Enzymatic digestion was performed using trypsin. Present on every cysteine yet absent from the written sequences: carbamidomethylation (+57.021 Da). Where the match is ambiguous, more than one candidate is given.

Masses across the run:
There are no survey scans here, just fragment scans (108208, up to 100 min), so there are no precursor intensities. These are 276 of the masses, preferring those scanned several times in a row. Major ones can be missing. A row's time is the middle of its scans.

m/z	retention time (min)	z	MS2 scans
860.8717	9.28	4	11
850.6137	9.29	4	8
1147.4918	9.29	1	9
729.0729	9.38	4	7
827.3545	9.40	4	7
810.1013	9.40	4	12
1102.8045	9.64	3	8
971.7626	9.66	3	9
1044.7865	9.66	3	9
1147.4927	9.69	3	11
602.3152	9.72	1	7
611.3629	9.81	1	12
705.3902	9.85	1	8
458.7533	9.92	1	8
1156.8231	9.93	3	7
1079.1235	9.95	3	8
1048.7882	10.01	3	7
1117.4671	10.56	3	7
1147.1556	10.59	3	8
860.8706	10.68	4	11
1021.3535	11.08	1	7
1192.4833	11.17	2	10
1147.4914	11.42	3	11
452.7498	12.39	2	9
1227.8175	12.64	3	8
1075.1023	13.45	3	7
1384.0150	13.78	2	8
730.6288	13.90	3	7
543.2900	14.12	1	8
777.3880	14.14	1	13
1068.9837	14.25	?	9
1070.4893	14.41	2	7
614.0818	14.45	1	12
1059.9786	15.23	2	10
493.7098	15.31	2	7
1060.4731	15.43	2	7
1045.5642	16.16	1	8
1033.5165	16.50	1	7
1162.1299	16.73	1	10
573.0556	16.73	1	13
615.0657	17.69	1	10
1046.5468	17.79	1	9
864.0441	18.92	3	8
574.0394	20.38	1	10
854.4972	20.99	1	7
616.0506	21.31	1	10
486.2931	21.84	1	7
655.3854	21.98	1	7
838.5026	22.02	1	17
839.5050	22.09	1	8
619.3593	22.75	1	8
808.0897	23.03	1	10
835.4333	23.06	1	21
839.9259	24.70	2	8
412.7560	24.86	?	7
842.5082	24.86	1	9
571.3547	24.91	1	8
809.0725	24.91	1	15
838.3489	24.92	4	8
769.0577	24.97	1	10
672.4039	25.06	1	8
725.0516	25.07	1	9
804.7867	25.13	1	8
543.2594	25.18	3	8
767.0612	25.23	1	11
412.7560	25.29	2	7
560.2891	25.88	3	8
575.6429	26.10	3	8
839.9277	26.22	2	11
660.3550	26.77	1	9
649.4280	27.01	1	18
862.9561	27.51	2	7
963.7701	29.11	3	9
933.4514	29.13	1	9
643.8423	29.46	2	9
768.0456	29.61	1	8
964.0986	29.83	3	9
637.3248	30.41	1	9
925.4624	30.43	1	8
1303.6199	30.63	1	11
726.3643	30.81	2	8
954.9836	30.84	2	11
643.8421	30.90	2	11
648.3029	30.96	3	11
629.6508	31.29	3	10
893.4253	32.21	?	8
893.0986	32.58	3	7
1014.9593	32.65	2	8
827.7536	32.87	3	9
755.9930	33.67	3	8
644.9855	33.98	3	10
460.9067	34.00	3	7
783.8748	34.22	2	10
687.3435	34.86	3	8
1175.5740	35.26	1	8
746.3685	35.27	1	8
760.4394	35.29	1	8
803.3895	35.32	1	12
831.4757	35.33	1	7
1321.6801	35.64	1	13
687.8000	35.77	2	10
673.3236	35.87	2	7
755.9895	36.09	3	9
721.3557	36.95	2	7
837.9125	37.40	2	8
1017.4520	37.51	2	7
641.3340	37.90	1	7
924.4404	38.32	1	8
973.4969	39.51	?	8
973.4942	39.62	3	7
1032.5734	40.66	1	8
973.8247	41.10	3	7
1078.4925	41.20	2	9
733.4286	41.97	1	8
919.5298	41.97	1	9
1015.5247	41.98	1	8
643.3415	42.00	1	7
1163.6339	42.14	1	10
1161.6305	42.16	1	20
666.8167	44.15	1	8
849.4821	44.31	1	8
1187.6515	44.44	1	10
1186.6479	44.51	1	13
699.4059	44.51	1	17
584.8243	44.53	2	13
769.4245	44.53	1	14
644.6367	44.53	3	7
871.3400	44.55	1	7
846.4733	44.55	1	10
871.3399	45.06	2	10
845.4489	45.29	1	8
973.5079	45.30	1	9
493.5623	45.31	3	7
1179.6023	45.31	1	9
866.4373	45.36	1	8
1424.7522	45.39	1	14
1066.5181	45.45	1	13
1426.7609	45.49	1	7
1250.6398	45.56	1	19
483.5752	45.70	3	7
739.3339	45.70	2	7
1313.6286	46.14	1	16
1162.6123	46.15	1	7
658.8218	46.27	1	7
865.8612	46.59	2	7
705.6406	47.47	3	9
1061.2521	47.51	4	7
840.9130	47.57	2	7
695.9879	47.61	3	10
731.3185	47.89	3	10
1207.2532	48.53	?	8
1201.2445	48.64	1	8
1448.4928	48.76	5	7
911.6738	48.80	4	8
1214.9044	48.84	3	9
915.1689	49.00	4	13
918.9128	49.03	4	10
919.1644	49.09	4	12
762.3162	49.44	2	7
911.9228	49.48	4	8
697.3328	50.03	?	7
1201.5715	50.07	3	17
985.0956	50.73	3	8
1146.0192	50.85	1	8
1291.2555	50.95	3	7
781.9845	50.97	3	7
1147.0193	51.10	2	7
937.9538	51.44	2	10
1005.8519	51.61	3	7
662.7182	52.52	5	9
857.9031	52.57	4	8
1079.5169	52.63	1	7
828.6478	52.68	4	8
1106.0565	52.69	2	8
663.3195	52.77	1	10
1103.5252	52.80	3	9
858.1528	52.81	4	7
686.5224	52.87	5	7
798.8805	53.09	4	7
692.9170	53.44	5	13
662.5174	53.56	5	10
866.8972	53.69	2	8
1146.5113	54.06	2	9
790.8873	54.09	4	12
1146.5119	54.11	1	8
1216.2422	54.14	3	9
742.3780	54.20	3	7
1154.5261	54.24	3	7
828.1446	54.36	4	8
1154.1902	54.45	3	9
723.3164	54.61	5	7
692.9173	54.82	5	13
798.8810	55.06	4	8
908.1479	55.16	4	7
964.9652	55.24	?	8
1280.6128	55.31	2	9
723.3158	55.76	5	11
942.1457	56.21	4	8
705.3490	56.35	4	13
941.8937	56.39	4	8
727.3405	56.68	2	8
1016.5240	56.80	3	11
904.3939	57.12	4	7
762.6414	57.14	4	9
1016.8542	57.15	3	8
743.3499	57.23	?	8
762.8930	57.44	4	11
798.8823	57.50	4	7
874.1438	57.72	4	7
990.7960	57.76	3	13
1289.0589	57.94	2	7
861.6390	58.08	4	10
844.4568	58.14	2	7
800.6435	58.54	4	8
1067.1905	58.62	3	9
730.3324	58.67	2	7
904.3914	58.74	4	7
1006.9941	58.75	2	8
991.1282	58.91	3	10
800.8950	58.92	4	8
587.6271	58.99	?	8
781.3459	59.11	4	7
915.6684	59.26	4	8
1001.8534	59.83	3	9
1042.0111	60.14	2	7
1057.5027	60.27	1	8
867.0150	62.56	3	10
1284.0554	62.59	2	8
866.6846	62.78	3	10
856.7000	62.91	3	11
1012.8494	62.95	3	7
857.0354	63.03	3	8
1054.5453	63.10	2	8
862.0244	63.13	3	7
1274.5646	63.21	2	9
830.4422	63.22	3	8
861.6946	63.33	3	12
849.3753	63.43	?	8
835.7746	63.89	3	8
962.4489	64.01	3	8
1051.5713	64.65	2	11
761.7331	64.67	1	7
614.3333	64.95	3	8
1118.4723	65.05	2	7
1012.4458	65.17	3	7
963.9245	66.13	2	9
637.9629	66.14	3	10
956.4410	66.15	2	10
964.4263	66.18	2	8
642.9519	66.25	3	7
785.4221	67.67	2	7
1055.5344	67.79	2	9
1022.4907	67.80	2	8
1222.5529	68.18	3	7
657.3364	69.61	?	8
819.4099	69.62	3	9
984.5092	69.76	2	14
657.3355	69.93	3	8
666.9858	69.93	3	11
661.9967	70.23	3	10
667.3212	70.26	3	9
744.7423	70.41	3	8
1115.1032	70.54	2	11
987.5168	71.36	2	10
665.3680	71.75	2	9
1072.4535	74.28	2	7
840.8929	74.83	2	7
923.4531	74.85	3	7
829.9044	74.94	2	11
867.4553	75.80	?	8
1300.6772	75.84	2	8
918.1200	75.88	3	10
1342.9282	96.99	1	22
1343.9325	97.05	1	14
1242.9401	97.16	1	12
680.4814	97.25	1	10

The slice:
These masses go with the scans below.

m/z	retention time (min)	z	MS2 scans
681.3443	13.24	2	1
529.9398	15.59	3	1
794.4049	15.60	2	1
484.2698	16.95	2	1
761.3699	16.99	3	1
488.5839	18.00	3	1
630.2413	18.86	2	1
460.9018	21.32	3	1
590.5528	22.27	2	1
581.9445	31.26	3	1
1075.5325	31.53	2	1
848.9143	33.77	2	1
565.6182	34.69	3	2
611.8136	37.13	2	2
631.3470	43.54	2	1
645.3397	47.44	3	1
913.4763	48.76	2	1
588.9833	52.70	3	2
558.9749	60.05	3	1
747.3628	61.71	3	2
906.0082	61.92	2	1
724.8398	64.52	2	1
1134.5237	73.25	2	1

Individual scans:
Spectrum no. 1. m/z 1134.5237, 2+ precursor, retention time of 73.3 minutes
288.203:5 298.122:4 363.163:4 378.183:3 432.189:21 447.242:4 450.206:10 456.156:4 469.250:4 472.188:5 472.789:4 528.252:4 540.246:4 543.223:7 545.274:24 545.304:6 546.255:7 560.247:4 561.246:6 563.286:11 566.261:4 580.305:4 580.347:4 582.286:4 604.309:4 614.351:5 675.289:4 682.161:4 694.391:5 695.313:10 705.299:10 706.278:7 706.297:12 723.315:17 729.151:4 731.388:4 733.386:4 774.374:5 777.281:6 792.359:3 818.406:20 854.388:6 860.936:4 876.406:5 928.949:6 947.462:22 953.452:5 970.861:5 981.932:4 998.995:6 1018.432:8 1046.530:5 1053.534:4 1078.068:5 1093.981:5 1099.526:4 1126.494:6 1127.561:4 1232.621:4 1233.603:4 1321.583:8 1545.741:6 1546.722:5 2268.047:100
Peak labels:
y2 +LR: 288.203
y4 +QE: 545.304
y5 +W: 731.388
y6 +S: 818.406
y7 +E: 947.462
y8 +V: 1046.530
y9 +W: 1232.621
y12 +PSE: 1545.741
y15^2 +SLC: 953.452
b3 +AYQ: 363.163
b4 +S: 450.206
b5 +L: 563.286
b6 +C: 723.315
b11: 1321.583
b4-H2O: 432.189
b5-H2O: 545.274
b5-NH3: 546.255
b6-H2O: 705.299
b6-NH3: 706.278
b9-H2O: 1018.432
prec: 2268.047
Top candidate: AYQSLCPSEWVESWQELR (very high)

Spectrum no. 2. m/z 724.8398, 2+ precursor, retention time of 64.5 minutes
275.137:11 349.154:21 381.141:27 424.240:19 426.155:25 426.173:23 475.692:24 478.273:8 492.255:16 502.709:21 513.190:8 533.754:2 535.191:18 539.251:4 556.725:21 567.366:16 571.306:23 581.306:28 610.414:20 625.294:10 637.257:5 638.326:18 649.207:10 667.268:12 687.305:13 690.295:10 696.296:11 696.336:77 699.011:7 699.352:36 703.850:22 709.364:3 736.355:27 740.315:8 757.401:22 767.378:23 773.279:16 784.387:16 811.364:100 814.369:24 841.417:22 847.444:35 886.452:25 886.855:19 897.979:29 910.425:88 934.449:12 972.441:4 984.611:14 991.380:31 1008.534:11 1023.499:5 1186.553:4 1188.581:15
Peak labels:
y5: 625.294
y6 +A: 696.336
y7 +D: 811.364
y8 +V: 910.425
y9 +L: 1023.499
y10 +Y: 1186.553
b3 +N[+0.9840]FY: 426.173
b4 +L: 539.251
b5 +V: 638.326
y4-H2O: 492.255
Top candidate: N[+0.9840]FYLVDADSFTR (very high)

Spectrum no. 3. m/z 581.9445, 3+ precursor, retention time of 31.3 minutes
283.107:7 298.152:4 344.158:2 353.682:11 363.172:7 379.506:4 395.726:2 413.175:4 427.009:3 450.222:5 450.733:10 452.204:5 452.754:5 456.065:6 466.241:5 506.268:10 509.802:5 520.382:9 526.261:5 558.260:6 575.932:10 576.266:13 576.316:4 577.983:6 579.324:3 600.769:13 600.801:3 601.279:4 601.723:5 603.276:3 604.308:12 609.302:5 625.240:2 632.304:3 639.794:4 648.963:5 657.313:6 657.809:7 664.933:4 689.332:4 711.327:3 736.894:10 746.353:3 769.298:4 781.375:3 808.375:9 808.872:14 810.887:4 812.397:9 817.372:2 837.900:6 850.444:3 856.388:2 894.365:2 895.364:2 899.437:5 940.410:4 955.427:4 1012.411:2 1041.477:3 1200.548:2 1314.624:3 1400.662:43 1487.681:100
Peak labels:
y6: 604.308
y8 +AH: 812.397
y9 +S: 899.437
y9^2: 450.222
y11 +DW: 1200.548
y11^2: 600.769
y12^2 +L: 657.313
y13 +S: 1400.662
y14 +S: 1487.681
y16^2 +GA: 808.375
y17^3 +G: 558.260
b5: 344.158
b6-H2O: 413.175
b7-H2O: 526.261
prec-H2O^3: 575.932
prec-NH3^3: 576.266
y12^2+i: 657.809
y16^2+i: 808.872
Top candidate: AGGASSLDWSAHSDGLGR (high)

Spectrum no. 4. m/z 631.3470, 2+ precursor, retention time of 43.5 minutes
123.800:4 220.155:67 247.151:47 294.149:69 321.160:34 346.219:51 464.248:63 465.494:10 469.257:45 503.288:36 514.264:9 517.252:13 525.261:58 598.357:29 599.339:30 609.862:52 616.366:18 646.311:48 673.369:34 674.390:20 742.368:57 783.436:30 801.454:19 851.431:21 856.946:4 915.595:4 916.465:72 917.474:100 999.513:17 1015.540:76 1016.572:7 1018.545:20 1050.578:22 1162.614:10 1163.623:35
Peak labels:
y4: 503.288
y5 +L: 616.366
y7 +QG: 801.454
y8 +D: 916.465
y9 +V: 1015.540
y10 +F: 1162.614
b3 +VFV: 346.219
b6 +DQG: 646.311
y5-H2O: 598.357
y5-NH3: 599.339
y7-H2O: 783.436
b7-NH3: 742.368
Top candidate: VFVDQGLDQLK (very high)

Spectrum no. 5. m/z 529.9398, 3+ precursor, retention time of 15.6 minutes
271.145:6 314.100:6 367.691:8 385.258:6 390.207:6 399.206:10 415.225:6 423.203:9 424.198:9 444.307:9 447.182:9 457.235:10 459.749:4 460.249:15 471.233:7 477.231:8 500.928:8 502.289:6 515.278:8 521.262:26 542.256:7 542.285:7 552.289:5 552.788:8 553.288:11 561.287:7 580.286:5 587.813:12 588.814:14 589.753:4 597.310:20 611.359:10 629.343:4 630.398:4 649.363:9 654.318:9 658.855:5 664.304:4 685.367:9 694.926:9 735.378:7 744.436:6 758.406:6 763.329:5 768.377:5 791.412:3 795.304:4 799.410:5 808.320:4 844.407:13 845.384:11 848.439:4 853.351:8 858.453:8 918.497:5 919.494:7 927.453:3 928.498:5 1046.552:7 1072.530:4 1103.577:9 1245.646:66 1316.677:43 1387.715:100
Peak labels:
y4: 460.249
y5 +H: 597.310
y6^2 +H: 367.691
y8 +AL: 918.497
y8^2: 459.749
y9 +Q: 1046.552
y10 +G: 1103.577
y10^2: 552.289
y11^2 +A: 587.813
y12 +A: 1245.646
y13 +A: 1316.677
y13^2: 658.855
y14 +A: 1387.715
b7: 542.256
y5-NH3: 580.286
y7-H2O^2: 415.225
y14-H2O^2: 685.367
Top candidate: AEAAAAGQALHHAVDR (very high)

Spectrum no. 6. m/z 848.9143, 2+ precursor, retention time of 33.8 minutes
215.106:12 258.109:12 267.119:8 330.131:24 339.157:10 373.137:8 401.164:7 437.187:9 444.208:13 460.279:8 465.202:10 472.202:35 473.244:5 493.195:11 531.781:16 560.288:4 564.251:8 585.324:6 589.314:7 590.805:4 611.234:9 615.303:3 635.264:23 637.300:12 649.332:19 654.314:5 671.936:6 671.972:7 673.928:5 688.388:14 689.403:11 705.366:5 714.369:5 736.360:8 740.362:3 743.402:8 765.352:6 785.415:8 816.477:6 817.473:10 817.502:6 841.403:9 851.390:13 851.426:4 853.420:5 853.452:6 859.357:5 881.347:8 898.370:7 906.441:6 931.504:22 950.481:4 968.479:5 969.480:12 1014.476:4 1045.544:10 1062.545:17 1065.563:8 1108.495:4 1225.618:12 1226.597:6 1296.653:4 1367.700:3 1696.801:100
Peak labels:
y4: 460.279
y5 +E: 589.314
y6 +V: 688.388
y7 +K: 816.477
y8 +N[+0.9840]: 931.504
y9 +M: 1062.545
y9^2: 531.781
y10 +Y: 1225.618
y11 +A: 1296.653
y12 +A: 1367.700
b2 +DV: 215.106
b3 +D: 330.131
b4 +A: 401.164
b5 +A: 472.202
b6 +Y: 635.264
b8 +MN[+0.9840]: 881.347
b10 +KV: 1108.495
y9-NH3: 1045.544
a5: 444.208
prec: 1696.801
int DAA: 258.109
int AAYM: 437.187
Top candidate: DVDAAYMN[+0.9840]KVELQ[+0.9840]AK (high)

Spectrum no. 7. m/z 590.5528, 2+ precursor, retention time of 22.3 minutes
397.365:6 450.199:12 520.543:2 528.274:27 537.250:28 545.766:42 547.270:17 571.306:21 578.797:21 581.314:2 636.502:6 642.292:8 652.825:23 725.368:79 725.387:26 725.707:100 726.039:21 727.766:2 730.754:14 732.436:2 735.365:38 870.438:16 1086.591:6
Peak labels: no assignments
Top candidate: no peptide assigned

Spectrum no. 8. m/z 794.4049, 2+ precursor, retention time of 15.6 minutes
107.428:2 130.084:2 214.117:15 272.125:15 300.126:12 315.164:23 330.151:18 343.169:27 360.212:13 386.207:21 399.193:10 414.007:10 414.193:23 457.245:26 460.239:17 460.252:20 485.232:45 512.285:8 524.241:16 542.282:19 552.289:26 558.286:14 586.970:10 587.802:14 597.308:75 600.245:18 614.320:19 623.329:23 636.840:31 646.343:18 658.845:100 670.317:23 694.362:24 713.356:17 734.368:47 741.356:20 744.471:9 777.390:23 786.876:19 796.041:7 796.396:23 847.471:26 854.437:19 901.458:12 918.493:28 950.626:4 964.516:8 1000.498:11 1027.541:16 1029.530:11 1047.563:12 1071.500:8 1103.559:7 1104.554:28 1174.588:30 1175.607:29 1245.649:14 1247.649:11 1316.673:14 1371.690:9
Same neutral mass as scan 5, in a different charge state and at about the same time. Shared peaks include scan 5's y5, y8, y10, y10^2, y11^2, y12, y13 and y13^2.
Peak labels:
y4: 460.252
y5 +H: 597.308
y6 +H: 734.368
y8 +AL: 918.493
y10 +GQ: 1103.559
y10^2: 552.289
y11 +A: 1174.588
y11^2: 587.802
y12 +A: 1245.649
y12^2: 623.329
y13 +A: 1316.673
y13^2: 658.845
y14^2 +A: 694.362
b3 +AEA: 272.125
b5 +AA: 414.193
b6 +A: 485.232
b8 +GQ: 670.317
b9 +A: 741.356
b10 +L: 854.437
y8-NH3: 901.458
y9-NH3: 1029.530
y12-H2O^2: 614.320
b7-H2O: 524.241
a9: 713.356
int AAA: 214.117
Top candidate: AEAAAAGQALHHAVDR (very high)

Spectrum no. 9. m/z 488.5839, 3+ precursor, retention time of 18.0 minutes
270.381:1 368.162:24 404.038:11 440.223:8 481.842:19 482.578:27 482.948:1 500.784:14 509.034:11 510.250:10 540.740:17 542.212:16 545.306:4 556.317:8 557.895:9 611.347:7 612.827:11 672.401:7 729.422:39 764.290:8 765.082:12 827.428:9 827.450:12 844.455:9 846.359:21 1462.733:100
Peak labels:
y6: 672.401
y7 +G: 729.422
y8 +D: 844.455
y9^2 +R: 500.784
y11^2 +HS: 612.827
b6^2: 368.162
y8-NH3: 827.428
b8-NH3: 846.359
prec-H2O^3: 482.578
Top candidate: [-17.0265]-QQHSRDGALELAR (high)

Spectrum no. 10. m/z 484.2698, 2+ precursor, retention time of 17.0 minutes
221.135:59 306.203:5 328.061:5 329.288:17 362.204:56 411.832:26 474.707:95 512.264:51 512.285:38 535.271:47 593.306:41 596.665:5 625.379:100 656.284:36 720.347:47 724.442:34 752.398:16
Peak labels:
y4: 512.285
y5 +L: 625.379
y6 +V: 724.442
b5: 593.306
Top candidate: NEVLHISR (very high)

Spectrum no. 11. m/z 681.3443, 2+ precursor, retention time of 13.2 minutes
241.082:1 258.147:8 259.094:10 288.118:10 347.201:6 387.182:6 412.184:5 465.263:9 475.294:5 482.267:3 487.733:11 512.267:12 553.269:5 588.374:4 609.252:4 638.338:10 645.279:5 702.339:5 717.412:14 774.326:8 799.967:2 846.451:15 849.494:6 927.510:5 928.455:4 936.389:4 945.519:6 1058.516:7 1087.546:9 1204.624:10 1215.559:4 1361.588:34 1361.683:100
Peak labels:
y4: 475.294
y5 +I: 588.374
y6 +E: 717.412
y7 +E: 846.451
y8 +V: 945.519
b3 +SAE: 288.118
b6 +EVE: 645.279
b7 +E: 774.326
b11: 1215.559
y2-H2O: 258.147
y8-H2O: 927.510
prec: 1361.683
Top candidate: SAEEVEEIKAEK (very high)

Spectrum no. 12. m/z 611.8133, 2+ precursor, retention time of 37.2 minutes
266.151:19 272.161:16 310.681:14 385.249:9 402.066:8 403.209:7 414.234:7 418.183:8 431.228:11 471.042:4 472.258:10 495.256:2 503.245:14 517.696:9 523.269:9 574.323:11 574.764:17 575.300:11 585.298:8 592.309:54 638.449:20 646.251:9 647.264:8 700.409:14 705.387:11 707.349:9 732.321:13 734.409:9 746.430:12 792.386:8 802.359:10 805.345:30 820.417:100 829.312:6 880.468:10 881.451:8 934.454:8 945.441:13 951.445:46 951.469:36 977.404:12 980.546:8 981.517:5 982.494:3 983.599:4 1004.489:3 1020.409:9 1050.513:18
Peak labels:
y5: 495.256
y6 +P: 592.309
y7 +I: 705.387
y8 +D: 820.417
y9 +M: 951.469
y10 +V: 1050.513
b3 +TAV: 272.161
b4 +M: 403.209
int IPYG: 431.228
Top candidate: TAVMDIPYGGAK (very high)

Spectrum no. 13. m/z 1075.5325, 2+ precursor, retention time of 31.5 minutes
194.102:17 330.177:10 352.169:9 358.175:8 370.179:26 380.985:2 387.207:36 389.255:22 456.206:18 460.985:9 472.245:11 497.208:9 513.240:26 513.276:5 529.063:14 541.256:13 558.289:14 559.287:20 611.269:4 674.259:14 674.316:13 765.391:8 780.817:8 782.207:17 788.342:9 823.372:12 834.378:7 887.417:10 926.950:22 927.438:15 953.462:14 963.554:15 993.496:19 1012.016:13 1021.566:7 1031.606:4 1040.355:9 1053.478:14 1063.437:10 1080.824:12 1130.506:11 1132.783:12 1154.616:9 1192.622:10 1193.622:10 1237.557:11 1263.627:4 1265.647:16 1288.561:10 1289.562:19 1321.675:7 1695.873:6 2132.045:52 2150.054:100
Peak labels:
y3 +LTR: 389.255
y9: 963.554
y12 +GDG: 1192.622
b6: 558.289
b8 +N[+0.9840]D: 788.342
b9 +V: 887.417
b12 +AGD: 1130.506
b14 +GT: 1288.561
y11-H2O^2: 559.287
y20-NH3^2: 953.462
b6-NH3: 541.256
y12+i: 1193.622
Top candidate: QVASATN[+0.9840]DVAGDGTTTATVLTR (moderate)

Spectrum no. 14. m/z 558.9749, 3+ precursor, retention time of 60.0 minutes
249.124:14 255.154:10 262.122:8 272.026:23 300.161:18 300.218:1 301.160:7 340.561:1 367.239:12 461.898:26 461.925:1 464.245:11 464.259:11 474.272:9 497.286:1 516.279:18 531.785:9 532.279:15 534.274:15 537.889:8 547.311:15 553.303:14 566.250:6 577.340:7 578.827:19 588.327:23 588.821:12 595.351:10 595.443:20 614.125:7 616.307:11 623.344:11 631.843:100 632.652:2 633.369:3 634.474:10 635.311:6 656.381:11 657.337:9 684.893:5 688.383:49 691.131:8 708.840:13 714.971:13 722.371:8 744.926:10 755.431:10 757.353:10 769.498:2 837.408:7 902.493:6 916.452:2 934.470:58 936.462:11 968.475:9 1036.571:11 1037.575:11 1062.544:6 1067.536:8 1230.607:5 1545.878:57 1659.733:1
Peak labels:
y4: 474.272
y6 +TF: 722.371
y7 +D: 837.408
y8 +P: 934.470
y9 +K: 1062.544
y9^2: 531.785
y10^2 +L: 588.327
y11^2 +S: 631.843
y12^2 +I: 688.383
y13^2 +I: 744.926
y14 +G: 1545.878
b3 +EGI: 300.161
y8-H2O: 916.452
b6-H2O: 595.351
b10-H2O: 1036.571
b12-NH3^2: 657.337
prec-NH3^3: 553.303
int TF: 249.124
b10-H2O+i: 1037.575
Top candidate: EGIISLKPDTFEGLR (very high)

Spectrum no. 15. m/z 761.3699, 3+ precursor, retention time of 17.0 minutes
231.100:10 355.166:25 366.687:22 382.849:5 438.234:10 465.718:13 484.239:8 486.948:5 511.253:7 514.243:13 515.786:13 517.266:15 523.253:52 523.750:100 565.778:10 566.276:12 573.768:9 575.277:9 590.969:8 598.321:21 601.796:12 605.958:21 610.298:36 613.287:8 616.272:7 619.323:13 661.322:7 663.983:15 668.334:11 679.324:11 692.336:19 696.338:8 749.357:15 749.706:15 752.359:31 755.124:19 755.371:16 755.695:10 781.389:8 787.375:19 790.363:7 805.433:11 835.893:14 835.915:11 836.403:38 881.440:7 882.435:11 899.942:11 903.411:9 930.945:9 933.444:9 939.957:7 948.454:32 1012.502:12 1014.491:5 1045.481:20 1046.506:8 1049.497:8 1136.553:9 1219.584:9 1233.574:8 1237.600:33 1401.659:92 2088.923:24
Peak labels:
y5: 661.322
y6 +E: 790.363
y8 +GT: 948.454
y9 +P: 1045.481
y9^2: 523.253
y10^2 +T: 573.768
y11 +S: 1233.574
y13 +PA: 1401.659
y15^2 +AT: 787.375
y16^2 +P: 835.893
y17^2 +Q: 899.942
b5: 484.239
b9: 881.440
b12 +PAS: 1136.553
b13 +T: 1237.600
y8-H2O^2: 465.718
y9-H2O^2: 514.243
y18-NH3^2: 939.957
b7-NH3: 692.336
b13-H2O: 1219.584
prec-H2O^3: 755.371
prec-NH3^3: 755.695
int PATPA: 438.234
int PASTPG: 511.253
Top candidate: SVAEPQPATPASTPGTETEQQR (high)

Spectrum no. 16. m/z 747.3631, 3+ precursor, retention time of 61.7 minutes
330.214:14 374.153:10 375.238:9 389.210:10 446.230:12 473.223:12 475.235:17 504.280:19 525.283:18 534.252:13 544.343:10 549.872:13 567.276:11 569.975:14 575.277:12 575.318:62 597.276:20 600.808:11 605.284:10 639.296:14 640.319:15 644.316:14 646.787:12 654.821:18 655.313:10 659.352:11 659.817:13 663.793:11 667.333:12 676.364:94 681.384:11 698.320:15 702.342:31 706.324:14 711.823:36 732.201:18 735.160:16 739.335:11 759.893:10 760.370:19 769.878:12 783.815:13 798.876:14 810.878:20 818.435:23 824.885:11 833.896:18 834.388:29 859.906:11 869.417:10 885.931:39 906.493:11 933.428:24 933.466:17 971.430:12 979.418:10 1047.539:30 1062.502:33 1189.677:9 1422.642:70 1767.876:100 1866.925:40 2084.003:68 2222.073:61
Peak labels:
y3 +ISR: 375.238
y4 +E: 504.280
y5 +A: 575.318
y6 +T: 676.364
y8 +AA: 818.435
y9 +D: 933.466
y10 +E: 1062.502
y11^2 +M: 597.276
y16: 1767.876
y17 +V: 1866.925
y19 +GC: 2084.003
b4: 374.153
b5 +V: 473.223
b10: 1047.539
b13 +MED: 1422.642
b13^2: 711.823
b18^2: 933.428
b16-NH3^2: 824.885
b17-H2O^2: 859.906
Top candidate: GVGCVPIHNLMEDAATAEISR (very high)

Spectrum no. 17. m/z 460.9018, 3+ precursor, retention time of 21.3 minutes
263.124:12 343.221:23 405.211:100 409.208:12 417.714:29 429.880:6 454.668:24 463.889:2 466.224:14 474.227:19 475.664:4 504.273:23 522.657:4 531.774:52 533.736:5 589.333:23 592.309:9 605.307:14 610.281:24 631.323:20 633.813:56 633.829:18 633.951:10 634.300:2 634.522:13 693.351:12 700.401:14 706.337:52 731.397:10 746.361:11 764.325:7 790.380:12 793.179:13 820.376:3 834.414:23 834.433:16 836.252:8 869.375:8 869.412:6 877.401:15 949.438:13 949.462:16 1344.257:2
Peak labels:
y3 +TER: 405.211
y4 +V: 504.273
y6 +DS: 706.337
y7 +K: 834.433
y7^2: 417.714
y8 +D: 949.462
y9^2 +L: 531.774
y10^2 +F: 605.307
y11^2 +G: 633.813
b8: 790.380
b9 +S: 877.401
y7-NH3^2: 409.208
y8-H2O^2: 466.224
Top candidate: GGGFLDKDSVTER (very high)

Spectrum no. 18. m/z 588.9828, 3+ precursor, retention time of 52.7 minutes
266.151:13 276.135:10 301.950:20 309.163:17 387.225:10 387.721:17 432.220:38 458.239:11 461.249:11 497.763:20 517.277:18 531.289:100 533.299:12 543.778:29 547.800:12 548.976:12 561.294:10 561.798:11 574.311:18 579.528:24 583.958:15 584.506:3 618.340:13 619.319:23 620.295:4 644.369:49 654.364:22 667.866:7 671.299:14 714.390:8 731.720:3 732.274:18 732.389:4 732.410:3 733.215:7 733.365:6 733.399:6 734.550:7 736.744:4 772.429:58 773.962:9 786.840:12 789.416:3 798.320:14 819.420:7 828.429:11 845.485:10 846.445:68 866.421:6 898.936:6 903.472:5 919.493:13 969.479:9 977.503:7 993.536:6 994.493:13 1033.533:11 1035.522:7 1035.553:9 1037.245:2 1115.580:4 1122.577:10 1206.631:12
Peak labels:
y3 +QER: 432.220
y4 +V: 531.289
y4^2: 266.151
y5 +L: 644.369
y6 +Q: 772.429
y7 +F: 919.493
y9 +GG: 1033.533
y9^2: 517.277
b4: 461.249
b6 +SA: 619.319
b7 +L: 732.410
b8 +G: 789.416
b9 +G: 846.445
b11^2 +FQ: 561.294
b7-H2O: 714.390
b9-H2O: 828.429
int QF: 276.135
b11^2+i: 561.798
Top candidate: KQFGSALGGFQLVQER (very high)

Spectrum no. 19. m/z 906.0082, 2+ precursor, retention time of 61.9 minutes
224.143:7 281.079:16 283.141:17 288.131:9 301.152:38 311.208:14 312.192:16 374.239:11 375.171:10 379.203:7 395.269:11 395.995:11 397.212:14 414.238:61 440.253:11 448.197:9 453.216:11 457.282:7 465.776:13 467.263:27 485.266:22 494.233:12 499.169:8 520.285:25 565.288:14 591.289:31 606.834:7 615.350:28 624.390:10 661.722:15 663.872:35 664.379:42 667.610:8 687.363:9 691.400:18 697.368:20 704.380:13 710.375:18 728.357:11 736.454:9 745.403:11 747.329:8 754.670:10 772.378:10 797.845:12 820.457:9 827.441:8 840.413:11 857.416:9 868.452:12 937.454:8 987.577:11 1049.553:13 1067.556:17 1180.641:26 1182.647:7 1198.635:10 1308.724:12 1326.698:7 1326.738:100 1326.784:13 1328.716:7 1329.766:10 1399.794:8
Peak labels:
y6: 736.454
y8^2 +GH: 465.776
y9 +G: 987.577
y11^2 +LE: 615.350
y12 +P: 1326.738
y12^2: 663.872
b3 +TAQ: 301.152
b4 +L: 414.238
b5 +A: 485.266
y11-NH3^2: 606.834
y12-H2O: 1308.724
b3-H2O: 283.141
b4-NH3: 397.212
b5-H2O: 467.263
b6-NH3: 565.288
a5: 457.282
int LAPL: 395.269
int PLEGGH: 591.289
y12^2+i: 664.379
Top candidate: TAQLAPLEGGHIYSILK (high)

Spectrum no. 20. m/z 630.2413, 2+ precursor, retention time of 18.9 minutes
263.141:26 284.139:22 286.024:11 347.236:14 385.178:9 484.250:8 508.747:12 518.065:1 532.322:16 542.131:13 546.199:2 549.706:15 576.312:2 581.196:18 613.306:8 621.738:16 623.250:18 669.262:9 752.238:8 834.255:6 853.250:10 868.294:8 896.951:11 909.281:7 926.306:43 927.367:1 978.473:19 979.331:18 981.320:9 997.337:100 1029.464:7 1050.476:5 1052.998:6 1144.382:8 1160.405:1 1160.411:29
Peak labels:
y9: 997.337
y10 +Y: 1160.405
b2 +VY: 263.141
y9-H2O: 979.331
Top candidate: VYCDMNTENGG (low)

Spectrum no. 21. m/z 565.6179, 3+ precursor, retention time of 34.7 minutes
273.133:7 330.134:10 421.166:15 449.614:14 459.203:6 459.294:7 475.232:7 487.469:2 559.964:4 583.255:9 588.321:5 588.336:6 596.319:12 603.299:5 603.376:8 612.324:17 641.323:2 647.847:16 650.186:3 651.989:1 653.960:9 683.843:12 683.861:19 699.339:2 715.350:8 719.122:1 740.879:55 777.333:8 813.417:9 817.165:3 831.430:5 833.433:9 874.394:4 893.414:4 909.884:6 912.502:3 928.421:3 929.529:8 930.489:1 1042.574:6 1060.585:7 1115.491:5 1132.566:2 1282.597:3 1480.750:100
Peak labels:
y4: 459.294
y5 +E: 588.336
y9: 1060.585
y10^2 +Y: 612.324
y11^2 +A: 647.847
y13 +DA: 1480.750
y13^2: 740.879
b3 +DVD: 330.134
y9-H2O: 1042.574
Top candidate: DVDAAYMNKVELQAK (very high)

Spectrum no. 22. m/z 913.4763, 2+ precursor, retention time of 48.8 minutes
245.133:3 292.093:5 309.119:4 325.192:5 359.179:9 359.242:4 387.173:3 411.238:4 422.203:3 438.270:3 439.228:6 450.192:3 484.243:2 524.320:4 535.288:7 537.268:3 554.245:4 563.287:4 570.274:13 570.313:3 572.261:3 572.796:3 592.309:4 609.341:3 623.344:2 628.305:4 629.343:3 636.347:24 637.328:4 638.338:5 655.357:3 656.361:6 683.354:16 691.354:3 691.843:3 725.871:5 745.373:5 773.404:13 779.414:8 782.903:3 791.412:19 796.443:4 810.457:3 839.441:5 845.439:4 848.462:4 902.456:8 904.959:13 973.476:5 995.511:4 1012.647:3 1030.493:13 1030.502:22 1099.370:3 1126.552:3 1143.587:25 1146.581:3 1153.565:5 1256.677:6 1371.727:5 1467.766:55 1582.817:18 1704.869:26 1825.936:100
Peak labels:
y3 +IAR: 359.242
y5 +YN: 636.347
y6 +H: 773.404
y7 +E: 902.456
y8 +A: 973.476
y9 +G: 1030.502
y10 +I: 1143.587
y11 +I: 1256.677
y13 +PN: 1467.766
y14^2 +N: 791.412
b2 +ML: 245.133
b3 +N: 359.179
b5 +PN: 570.274
b6 +I: 683.354
b7 +I: 796.443
y10-NH3: 1126.552
y10-H2O^2: 563.287
y13-NH3^2: 725.871
y14-NH3^2: 782.903
y15-NH3^2: 839.441
b7-NH3: 779.414
a6: 655.357
prec-NH3^2: 904.959
prec: 1825.936
int PNII: 438.270
int LNPN: 439.228
Top candidate: MLNPNIIGAEHYNIAR (very high)

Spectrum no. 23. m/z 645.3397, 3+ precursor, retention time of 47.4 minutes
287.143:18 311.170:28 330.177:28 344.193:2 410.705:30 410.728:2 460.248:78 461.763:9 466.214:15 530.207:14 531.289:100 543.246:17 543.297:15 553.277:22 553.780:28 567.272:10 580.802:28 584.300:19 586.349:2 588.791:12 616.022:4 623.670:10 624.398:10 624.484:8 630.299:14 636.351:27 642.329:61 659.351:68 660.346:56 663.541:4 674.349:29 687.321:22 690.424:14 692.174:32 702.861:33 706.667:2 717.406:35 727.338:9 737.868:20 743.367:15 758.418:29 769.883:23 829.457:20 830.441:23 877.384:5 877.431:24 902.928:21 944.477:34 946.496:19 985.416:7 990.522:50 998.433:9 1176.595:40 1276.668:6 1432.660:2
Peak labels:
y4: 460.248
y5 +A: 531.289
y6 +Q: 659.351
y6^2: 330.177
y7 +V: 758.418
y8 +A: 829.457
y9 +D: 944.477
b7: 717.406
b8 +C: 877.431
b9 +L: 990.522
b10^2 +D: 553.277
b11 +A: 1176.595
b11^2: 588.791
b14^2 +VQA: 737.868
y6-NH3: 642.329
y14-NH3^2: 769.883
b10^2+i: 553.780
Top candidate: GLAHPQLCLDAVQAGVER (high)

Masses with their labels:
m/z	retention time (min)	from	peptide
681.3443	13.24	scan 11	SAEEVEEIKAEK
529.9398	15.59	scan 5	AEAAAAGQALHHAVDR
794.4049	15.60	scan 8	AEAAAAGQALHHAVDR
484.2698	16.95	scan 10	NEVLHISR
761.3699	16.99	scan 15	SVAEPQPATPASTPGTETEQQR
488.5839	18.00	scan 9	[-17.0265]-QQHSRDGALELAR
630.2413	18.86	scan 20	VYCDMNTENGG (only a guess)
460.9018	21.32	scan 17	GGGFLDKDSVTER
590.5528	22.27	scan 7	unlabelled
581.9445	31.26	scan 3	AGGASSLDWSAHSDGLGR
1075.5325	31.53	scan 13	QVASATN[+0.9840]DVAGDGTTTATVLTR (uncertain)
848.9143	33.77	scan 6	DVDAAYMN[+0.9840]KVELQ[+0.9840]AK
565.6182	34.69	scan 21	DVDAAYMNKVELQAK
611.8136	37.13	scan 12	TAVMDIPYGGAK
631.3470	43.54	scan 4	VFVDQGLDQLK
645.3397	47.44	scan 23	GLAHPQLCLDAVQAGVER
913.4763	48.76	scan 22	MLNPNIIGAEHYNIAR
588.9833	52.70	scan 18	KQFGSALGGFQLVQER
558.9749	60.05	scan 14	EGIISLKPDTFEGLR
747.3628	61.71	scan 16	GVGCVPIHNLMEDAATAEISR
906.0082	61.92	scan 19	TAQLAPLEGGHIYSILK
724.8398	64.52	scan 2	N[+0.9840]FYLVDADSFTR
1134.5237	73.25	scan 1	AYQSLCPSEWVESWQELR